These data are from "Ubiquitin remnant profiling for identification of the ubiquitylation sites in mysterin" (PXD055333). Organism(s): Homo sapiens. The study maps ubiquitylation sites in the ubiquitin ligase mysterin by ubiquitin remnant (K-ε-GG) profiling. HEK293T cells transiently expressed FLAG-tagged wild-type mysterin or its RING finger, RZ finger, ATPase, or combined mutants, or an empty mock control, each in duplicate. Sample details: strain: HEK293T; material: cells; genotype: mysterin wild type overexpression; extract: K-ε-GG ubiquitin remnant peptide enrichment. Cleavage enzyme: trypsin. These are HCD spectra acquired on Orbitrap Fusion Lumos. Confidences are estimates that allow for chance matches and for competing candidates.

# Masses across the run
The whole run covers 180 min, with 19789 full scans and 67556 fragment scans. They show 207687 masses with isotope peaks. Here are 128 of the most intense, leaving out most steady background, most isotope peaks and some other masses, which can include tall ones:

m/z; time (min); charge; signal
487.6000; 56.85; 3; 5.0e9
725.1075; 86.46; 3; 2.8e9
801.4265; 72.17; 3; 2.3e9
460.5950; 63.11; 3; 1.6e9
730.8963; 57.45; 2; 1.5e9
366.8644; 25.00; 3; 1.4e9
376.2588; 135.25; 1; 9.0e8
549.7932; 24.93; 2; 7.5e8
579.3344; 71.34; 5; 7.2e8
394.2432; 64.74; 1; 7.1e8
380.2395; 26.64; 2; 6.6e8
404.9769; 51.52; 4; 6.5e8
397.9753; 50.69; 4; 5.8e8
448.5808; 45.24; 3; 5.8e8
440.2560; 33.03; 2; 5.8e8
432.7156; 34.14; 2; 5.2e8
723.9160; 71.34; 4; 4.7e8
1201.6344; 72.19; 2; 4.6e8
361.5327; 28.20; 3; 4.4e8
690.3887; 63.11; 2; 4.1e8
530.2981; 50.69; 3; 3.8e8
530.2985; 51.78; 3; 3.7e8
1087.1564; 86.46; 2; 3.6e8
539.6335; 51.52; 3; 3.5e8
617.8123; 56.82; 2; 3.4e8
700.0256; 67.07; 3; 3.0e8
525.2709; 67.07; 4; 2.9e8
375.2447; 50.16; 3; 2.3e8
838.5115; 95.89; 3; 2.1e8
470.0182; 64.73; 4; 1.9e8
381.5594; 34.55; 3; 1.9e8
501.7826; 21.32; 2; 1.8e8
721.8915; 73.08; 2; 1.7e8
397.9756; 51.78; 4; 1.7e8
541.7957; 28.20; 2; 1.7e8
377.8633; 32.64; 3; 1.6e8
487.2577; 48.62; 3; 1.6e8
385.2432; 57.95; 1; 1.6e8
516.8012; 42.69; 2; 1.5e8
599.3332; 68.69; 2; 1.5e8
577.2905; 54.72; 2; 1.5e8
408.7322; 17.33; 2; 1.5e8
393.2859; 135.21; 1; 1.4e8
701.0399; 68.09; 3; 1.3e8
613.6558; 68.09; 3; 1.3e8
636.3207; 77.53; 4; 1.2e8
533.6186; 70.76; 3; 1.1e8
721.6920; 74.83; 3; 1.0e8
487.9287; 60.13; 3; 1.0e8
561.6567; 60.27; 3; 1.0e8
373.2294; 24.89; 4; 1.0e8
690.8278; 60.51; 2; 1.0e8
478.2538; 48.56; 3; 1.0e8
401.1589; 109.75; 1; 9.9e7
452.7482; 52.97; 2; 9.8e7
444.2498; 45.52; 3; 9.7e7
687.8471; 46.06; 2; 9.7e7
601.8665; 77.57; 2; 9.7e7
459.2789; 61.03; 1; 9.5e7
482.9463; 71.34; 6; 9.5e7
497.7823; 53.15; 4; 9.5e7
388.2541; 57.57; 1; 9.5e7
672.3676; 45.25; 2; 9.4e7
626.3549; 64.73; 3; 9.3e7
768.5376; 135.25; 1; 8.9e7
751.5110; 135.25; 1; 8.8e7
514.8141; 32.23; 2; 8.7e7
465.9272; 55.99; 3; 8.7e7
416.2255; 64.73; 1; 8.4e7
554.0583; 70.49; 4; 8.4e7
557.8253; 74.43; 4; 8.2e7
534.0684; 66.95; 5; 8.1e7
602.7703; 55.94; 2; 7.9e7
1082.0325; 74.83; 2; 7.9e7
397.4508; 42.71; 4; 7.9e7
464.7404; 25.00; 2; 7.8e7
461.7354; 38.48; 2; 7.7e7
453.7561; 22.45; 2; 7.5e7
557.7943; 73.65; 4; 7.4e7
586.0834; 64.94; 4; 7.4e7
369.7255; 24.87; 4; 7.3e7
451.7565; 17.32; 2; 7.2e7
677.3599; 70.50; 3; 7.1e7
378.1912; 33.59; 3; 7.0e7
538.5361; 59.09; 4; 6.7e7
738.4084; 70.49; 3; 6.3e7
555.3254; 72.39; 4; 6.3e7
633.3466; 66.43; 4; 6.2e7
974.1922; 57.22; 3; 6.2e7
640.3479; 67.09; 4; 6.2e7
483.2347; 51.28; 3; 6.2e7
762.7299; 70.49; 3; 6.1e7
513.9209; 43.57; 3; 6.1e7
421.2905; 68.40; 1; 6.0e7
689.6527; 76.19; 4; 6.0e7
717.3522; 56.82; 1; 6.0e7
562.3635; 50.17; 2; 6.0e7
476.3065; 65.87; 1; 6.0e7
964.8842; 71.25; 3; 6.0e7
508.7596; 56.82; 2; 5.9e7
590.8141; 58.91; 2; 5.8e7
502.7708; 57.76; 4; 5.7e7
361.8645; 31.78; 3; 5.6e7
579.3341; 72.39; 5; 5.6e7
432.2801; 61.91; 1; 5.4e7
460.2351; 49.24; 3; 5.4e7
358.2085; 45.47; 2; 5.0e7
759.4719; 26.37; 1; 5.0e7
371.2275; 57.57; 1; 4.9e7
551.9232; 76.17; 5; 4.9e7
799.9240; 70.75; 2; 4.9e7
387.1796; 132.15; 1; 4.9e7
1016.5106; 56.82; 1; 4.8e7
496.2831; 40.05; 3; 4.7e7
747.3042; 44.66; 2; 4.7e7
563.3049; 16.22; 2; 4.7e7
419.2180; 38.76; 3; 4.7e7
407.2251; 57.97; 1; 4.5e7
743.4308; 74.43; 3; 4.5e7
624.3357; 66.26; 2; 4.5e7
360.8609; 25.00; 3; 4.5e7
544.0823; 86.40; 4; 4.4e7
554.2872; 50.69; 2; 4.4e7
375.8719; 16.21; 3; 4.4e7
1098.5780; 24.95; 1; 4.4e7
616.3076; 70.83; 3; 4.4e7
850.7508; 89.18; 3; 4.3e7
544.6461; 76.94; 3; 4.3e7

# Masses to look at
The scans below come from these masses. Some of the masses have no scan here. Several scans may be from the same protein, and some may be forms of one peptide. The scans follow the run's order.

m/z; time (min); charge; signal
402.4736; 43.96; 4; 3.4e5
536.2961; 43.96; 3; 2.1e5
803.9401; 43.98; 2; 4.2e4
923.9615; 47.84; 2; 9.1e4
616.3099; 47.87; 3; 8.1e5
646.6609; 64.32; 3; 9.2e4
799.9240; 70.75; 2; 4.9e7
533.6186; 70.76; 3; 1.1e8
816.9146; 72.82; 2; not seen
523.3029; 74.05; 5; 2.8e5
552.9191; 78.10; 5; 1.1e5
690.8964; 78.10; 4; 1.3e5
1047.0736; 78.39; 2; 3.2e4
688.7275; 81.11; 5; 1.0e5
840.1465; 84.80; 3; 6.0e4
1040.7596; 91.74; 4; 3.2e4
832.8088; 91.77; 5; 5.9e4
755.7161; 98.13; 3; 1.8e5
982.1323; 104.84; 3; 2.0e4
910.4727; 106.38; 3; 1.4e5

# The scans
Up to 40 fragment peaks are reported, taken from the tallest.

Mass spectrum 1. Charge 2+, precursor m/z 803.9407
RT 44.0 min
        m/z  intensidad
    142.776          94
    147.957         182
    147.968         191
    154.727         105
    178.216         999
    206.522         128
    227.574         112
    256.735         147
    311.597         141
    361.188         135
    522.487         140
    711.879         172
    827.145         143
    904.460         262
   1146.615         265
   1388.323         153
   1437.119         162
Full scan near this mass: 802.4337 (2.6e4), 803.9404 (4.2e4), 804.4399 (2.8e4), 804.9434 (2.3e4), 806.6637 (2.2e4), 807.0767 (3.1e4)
Best candidate: ALYIK(gg)STMGKPQR
Confidence: highly likely, 85%
Also possible: none of these (less likely, 15%)
From: Large ribosomal subunit protein uL1 (RPL10A, P62906)
Assignments: {"y8": 904.460, "y9": 1146.615, "y11^2": 711.879}

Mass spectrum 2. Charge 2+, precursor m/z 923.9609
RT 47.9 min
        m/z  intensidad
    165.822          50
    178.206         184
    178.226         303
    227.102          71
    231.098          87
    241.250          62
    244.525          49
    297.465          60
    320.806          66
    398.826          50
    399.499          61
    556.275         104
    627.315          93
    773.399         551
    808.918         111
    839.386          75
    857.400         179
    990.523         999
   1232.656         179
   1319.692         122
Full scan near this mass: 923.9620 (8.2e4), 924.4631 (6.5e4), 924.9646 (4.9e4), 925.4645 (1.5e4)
Best candidate: TEAPESK(gg)PGSSSSLSLR
Confidence: highly likely, 90%
From: Battenin (CLN3, Q13286)
Assignments: {"y10": 990.523, "y11": 1232.656, "y12": 1319.692, "y14^2": 773.399, "y15^2": 808.918, "b2": 231.098, "b7": 857.400, "b7-18": 839.386, "internal PE": 227.102, "internal PESK(gg)": 556.275}

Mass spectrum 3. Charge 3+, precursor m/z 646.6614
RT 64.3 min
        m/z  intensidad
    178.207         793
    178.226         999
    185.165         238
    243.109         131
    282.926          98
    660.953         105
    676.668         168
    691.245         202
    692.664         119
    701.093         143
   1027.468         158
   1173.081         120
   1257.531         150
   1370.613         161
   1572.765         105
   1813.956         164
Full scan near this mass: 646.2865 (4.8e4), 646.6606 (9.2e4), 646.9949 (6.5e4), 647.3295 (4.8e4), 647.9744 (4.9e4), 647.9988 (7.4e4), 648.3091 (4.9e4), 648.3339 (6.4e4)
Best candidate: VINQILTEMDGM(ox)STK(gg)K
Confidence: less likely, 35%
Also possible: VINQILTEM(ox)DGMSTK(gg)K (less likely, 20%); none of these (about even, 45%)
Positional isomers that this scan does not fully resolve.
From: Transitional endoplasmic reticulum ATPase (VCP, P55072), if the peptide is right
Assignments, taking the likeliest candidate: {"y8": 1027.468, "y10": 1257.531, "y11": 1370.613, "a2": 185.165}

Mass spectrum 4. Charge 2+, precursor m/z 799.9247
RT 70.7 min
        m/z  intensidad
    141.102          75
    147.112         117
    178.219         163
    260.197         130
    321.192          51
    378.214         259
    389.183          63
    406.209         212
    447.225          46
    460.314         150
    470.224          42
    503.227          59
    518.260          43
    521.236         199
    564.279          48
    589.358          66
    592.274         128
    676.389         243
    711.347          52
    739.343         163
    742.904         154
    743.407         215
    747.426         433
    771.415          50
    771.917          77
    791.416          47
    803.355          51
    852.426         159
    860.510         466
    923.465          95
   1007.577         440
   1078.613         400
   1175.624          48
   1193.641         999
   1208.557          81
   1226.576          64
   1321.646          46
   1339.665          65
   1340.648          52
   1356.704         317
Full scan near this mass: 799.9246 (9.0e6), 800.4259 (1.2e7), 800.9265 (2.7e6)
Best candidate: K(gg)YDAFLASESLIK
Confidence: almost certain, 99%
From: Large ribosomal subunit protein uL1 (RPL10A, P62906)
Assignments: {"y1": 147.112, "y2": 260.197, "y4": 460.314, "y5": 589.358, "y6": 676.389, "y7": 747.426, "y8": 860.510, "y9": 1007.577, "y10": 1078.613, "y11": 1193.641, "y12": 1356.704, "b2": 406.209, "b3": 521.236, "b4": 592.274, "b5": 739.343, "b6": 852.426, "b7": 923.465, "b10": 1226.576, "b11": 1339.665, "y11-18": 1175.624, "b2-17": 389.183, "b3-18": 503.227, "b10-18": 1208.557, "b11-18": 1321.646, "a2": 378.214, "a4": 564.279, "a5": 711.347, "prec-17^2": 791.416, "internal DAFL": 447.225}

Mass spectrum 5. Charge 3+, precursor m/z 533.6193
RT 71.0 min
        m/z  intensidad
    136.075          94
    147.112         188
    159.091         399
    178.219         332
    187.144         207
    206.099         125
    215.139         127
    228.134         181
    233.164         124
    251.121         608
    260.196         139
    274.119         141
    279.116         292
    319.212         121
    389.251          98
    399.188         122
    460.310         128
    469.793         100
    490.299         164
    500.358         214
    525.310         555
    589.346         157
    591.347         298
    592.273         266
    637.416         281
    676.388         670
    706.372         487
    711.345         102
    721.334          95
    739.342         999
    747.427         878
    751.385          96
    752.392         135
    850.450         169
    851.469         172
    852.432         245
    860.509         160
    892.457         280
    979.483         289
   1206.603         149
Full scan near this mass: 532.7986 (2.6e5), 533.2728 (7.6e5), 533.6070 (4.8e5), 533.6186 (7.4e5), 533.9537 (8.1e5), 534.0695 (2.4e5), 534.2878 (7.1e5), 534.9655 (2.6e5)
Same neutral mass as scan 4, in a different charge state and at about the same time. Shared peaks include that scan's b6, y1, y2, y4, y5, y6, y7 and y8.
Best candidate: K(gg)YDAFLASESLIK
Confidence: almost certain, 99%
From: Large ribosomal subunit protein uL1 (RPL10A, P62906)
Assignments: {"y1": 147.112, "y2": 260.196, "y3^2": 187.144, "y4": 460.310, "y5": 589.346, "y6": 676.388, "y7": 747.427, "y8": 860.509, "b4": 592.273, "b5": 739.342, "b6": 852.432, "b5-18": 721.334, "a5": 711.345, "immonium Y": 136.075}

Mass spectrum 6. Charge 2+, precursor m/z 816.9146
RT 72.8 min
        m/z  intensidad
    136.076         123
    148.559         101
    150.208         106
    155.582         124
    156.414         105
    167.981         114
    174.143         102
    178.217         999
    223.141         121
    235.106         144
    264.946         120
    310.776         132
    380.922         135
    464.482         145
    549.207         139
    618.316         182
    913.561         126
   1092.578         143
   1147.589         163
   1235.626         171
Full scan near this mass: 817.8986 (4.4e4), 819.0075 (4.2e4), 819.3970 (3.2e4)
Best candidate: unknown

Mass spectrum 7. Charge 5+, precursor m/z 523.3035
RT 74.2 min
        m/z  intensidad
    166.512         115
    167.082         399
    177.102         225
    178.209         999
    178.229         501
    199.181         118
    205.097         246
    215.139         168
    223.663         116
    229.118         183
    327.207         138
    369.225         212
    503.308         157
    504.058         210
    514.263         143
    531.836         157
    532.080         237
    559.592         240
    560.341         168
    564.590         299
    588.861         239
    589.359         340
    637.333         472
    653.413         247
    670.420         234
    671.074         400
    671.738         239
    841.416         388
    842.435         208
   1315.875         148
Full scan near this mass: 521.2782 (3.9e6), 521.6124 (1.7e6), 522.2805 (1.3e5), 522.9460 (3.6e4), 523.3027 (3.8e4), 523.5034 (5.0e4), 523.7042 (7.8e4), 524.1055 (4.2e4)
Best candidate: EMVELPLRHPALFK(gg)AIGVKPPR
Confidence: about even, 60%
Also possible: none of these (about even, 40%)
From: Transitional endoplasmic reticulum ATPase (VCP, P55072), if the peptide is right
Assignments: {"y3": 369.225, "y6": 653.413, "y6^2": 327.207, "y11^2": 670.420, "y13^3": 503.308, "y17^3": 671.074, "b11^2": 637.333}

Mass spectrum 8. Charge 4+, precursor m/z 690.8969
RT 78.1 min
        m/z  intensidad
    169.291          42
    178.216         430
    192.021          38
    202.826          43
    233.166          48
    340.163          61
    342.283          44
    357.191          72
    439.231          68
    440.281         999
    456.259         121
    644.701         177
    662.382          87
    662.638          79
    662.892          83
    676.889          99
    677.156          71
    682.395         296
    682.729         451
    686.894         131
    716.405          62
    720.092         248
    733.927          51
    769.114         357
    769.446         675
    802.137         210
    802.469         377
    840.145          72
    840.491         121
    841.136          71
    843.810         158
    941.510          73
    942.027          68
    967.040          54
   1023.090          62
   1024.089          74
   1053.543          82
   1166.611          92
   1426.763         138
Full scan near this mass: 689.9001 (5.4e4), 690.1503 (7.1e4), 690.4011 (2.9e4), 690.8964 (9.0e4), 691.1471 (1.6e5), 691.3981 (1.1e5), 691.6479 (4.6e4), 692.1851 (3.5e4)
Best candidate: K(gg)NVFIIGATNRPDIIDPAILRPGR
Confidence: highly likely, 90%
From: Transitional endoplasmic reticulum ATPase (VCP, P55072)
Assignments: {"y8^2": 440.281, "y18^3": 644.701, "y19^2": 1023.090, "y19^3": 682.395, "y20^3": 720.092, "y21^3": 769.114, "y22^3": 802.137, "y23^3": 840.145, "b2": 357.191, "b3": 456.259, "b16^2": 941.510, "b2-17": 340.163, "b3-17": 439.231, "y19^3 isotope": 682.729, "y21^3 isotope": 769.446, "y22^3 isotope": 802.469}

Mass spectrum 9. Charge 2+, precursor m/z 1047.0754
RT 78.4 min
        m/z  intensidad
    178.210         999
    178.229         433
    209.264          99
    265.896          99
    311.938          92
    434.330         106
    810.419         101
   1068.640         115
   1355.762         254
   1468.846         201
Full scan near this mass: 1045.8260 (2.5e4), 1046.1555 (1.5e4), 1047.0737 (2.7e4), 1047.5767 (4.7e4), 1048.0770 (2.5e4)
Best candidate: KYDAFLASESLIK(gg)QIPR
Confidence: about even, 60%
Also possible: none of these (about even, 40%)
From: Large ribosomal subunit protein uL1 (RPL10A, P62906), if the peptide is right
Assignments: {"y8": 1068.640, "y11": 1355.762, "y12": 1468.846}

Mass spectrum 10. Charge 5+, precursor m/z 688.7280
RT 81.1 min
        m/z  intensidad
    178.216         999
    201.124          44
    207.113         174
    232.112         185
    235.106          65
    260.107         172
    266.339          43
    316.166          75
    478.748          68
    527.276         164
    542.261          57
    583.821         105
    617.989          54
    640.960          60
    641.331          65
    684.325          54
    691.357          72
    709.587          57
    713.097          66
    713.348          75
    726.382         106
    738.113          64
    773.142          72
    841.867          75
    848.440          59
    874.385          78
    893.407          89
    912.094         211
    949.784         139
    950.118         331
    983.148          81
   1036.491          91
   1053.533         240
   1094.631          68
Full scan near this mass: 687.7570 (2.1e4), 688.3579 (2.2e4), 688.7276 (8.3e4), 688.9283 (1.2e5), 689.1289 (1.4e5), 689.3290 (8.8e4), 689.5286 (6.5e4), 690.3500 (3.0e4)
Best candidate: FSVC(cam)VLGDQQHC(cam)DEAK(gg)AVDIPHMDIEALK
Confidence: highly likely, 90%
From: Large ribosomal subunit protein uL1 (RPL10A, P62906)
Assignments: {"y8^2": 478.748, "y9": 1053.533, "y9^2": 527.276, "y10^2": 583.821, "y11^2": 641.331, "y13^2": 726.382, "y23^3": 912.094, "y24^3": 949.784, "b2": 235.106, "b3-18": 316.166, "a2": 207.113, "y24^3 isotope": 950.118}

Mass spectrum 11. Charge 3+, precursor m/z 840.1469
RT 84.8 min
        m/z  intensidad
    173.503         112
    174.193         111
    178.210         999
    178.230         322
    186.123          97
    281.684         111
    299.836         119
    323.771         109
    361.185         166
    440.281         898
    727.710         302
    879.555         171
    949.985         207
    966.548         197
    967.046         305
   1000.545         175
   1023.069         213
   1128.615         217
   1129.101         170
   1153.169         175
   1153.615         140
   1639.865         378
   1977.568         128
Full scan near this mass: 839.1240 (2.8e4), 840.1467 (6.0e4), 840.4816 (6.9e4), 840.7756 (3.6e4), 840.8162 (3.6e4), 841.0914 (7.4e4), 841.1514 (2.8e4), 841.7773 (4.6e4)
Best candidate: NVFIIGATNRPDIIDPAILRPGR
Confidence: about even, 60%
Also possible: none of these (about even, 40%)
From: Transitional endoplasmic reticulum ATPase (VCP, P55072), if the peptide is right
Assignments: {"y8": 879.555, "y8^2": 440.281, "y18^2": 966.548, "y19^2": 1023.069, "y21^2": 1153.169, "b3": 361.185, "b15": 1639.865, "a2": 186.123, "y18^2 isotope": 967.046}

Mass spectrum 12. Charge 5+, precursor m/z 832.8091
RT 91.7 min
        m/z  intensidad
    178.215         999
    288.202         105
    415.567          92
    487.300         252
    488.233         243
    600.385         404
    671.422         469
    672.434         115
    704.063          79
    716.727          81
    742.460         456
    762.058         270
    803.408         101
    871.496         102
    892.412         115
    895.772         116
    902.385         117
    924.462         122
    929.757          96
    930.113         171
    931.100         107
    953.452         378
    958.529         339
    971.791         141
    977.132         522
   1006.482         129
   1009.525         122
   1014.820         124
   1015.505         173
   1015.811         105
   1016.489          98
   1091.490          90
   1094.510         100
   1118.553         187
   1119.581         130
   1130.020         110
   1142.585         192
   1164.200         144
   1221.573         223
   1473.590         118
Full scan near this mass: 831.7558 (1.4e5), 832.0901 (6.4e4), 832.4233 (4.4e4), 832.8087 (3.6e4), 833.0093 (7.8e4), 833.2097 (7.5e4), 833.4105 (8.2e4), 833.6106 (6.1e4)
Best candidate: NMK(gg)LADDVDLEQVANETHGHVGADLAALC(cam)SEAALQAIR
Confidence: highly likely, 90%
From: Transitional endoplasmic reticulum ATPase (VCP, P55072)
Assignments: {"y2": 288.202, "y4": 487.300, "y5": 600.385, "y6": 671.422, "y7": 742.460, "y8": 871.496, "y9": 958.529, "y10": 1118.553, "y29^3": 1015.505, "b3": 488.233, "b25^3": 929.757, "b26^3": 953.452, "b27^3": 977.132, "b28^3": 1014.820}

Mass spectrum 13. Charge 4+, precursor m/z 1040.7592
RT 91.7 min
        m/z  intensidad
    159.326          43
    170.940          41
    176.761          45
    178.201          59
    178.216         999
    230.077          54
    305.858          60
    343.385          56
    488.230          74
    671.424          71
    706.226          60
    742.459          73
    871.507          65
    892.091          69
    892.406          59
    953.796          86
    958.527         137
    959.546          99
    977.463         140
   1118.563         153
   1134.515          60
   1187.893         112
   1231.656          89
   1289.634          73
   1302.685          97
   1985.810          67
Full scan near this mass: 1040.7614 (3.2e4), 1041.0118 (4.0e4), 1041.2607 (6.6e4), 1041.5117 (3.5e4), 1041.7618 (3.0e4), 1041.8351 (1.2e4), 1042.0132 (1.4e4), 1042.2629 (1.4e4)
The same neutral mass as scan 12, at another charge and at about the same time. Recurring here: scan 12's b3, y6, y7, y8, y9 and y10.
Best candidate: NMK(gg)LADDVDLEQVANETHGHVGADLAALC(cam)SEAALQAIR
Confidence: about even, 60%
Also possible: none of these (about even, 40%)
From: Transitional endoplasmic reticulum ATPase (VCP, P55072), if the peptide is right
Assignments: {"y6": 671.424, "y7": 742.459, "y8": 871.507, "y9": 958.527, "y10": 1118.563, "y11": 1231.656, "y12": 1302.685, "b3": 488.230, "b24^3": 892.091}

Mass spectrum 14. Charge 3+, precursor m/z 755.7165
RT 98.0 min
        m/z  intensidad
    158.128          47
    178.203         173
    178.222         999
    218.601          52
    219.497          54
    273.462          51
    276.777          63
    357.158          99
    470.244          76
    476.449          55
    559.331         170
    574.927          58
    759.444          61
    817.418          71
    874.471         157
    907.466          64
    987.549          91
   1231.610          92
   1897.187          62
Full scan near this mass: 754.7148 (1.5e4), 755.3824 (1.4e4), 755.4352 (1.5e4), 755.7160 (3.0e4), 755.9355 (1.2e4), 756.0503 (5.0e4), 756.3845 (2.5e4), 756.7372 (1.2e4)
Best candidate: QAAPC(cam)VLFFDELDSIAK(gg)AR
Confidence: highly likely, 90%
From: Transitional endoplasmic reticulum ATPase (VCP, P55072)
Assignments: {"y4": 559.331, "y6": 759.444, "y7": 874.471, "y8": 987.549, "y10": 1231.610, "internal PC(cam)V": 357.158, "internal PC(cam)VL": 470.244}

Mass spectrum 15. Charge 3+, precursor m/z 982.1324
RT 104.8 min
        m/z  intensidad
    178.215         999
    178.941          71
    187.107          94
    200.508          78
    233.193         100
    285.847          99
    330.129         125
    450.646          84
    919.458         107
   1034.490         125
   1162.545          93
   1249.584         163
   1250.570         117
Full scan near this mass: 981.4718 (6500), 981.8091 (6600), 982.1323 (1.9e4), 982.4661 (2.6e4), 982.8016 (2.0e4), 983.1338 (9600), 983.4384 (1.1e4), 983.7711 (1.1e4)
Best candidate: DVDLEFLAK(gg)MTNGFSGADLTEIC(cam)QR
Confidence: about even, 60%
Also possible: none of these (about even, 40%)
From: Transitional endoplasmic reticulum ATPase (VCP, P55072), if the peptide is right
Assignments: {"y7": 919.458, "y8": 1034.490, "y10": 1162.545, "y11": 1249.584, "b3": 330.129, "a2": 187.107}

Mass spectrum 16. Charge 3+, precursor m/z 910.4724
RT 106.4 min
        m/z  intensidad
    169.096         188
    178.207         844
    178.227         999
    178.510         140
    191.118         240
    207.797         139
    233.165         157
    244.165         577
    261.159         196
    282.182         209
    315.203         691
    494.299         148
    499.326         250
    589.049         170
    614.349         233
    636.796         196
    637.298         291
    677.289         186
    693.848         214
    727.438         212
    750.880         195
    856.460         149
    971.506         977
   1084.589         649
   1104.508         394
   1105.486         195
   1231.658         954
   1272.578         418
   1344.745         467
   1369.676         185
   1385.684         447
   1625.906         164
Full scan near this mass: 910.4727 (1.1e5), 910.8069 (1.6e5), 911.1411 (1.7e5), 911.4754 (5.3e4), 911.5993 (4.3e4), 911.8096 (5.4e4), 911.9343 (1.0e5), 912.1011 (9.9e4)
Best candidate: AFEEAEK(gg)NAPAIIFIDELDAIAPK
Confidence: almost certain, 99%
From: Transitional endoplasmic reticulum ATPase (VCP, P55072)
Assignments: {"y2": 244.165, "y3": 315.203, "y5": 499.326, "y6": 614.349, "y7": 727.438, "y8": 856.460, "y9": 971.506, "y10": 1084.589, "y11": 1231.658, "y12": 1344.745, "y15": 1625.906, "b6": 677.289, "b9": 1104.508, "b11": 1272.578, "b11^2": 636.796, "b12": 1385.684, "a2": 191.118, "internal AP": 169.096, "internal IF-28": 233.165, "internal IF": 261.159, "internal PAI": 282.182, "b11^2 isotope": 637.298}

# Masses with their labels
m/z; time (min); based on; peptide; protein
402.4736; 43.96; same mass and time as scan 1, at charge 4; ALYIK(gg)STMGKPQR; RPL10A
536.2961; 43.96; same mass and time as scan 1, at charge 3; ALYIK(gg)STMGKPQR; RPL10A
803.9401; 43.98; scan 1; ALYIK(gg)STMGKPQR; RPL10A
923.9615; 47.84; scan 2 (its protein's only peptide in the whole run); TEAPESK(gg)PGSSSSLSLR; CLN3 (rests on one peptide)
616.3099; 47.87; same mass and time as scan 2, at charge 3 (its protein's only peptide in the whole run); TEAPESK(gg)PGSSSSLSLR; CLN3 (rests on one peptide)
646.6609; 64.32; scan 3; VINQILTEMDGM(ox)STK(gg)K (only a guess); VCP, if the peptide is right
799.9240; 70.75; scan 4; K(gg)YDAFLASESLIK; RPL10A
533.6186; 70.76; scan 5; K(gg)YDAFLASESLIK; RPL10A
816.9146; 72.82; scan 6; unknown; -
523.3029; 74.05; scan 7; EMVELPLRHPALFK(gg)AIGVKPPR (uncertain); VCP, if the peptide is right
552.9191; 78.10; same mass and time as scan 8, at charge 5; K(gg)NVFIIGATNRPDIIDPAILRPGR; VCP
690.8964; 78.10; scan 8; K(gg)NVFIIGATNRPDIIDPAILRPGR; VCP
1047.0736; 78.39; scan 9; KYDAFLASESLIK(gg)QIPR (uncertain); RPL10A, if the peptide is right
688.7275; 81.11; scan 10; FSVC(cam)VLGDQQHC(cam)DEAK(gg)AVDIPHMDIEALK; RPL10A
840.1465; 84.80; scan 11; NVFIIGATNRPDIIDPAILRPGR (uncertain); VCP, if the peptide is right
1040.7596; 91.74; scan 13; NMK(gg)LADDVDLEQVANETHGHVGADLAALC(cam)SEAALQAIR (uncertain); VCP, if the peptide is right
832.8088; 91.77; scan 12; NMK(gg)LADDVDLEQVANETHGHVGADLAALC(cam)SEAALQAIR; VCP
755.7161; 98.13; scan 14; QAAPC(cam)VLFFDELDSIAK(gg)AR; VCP
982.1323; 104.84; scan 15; DVDLEFLAK(gg)MTNGFSGADLTEIC(cam)QR (uncertain); VCP, if the peptide is right
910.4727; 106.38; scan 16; AFEEAEK(gg)NAPAIIFIDELDAIAPK; VCP

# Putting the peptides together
- Scans 1, 4, 5 and 10: 3 peptides of Large ribosomal subunit protein uL1 (RPL10A, P62906). These scans cover residues 63-91, 106-118 and 203-215 of its 217 residues. Scan 9 may belong here too.
- Scans 8, 12, 14 and 16: 4 peptides of Transitional endoplasmic reticulum ATPase (VCP, P55072). These scans cover residues 289-312, 387-424, 568-586 and 615-638 of its 806 residues. Scans 3, 7, 11, 13 and 15 may belong here too.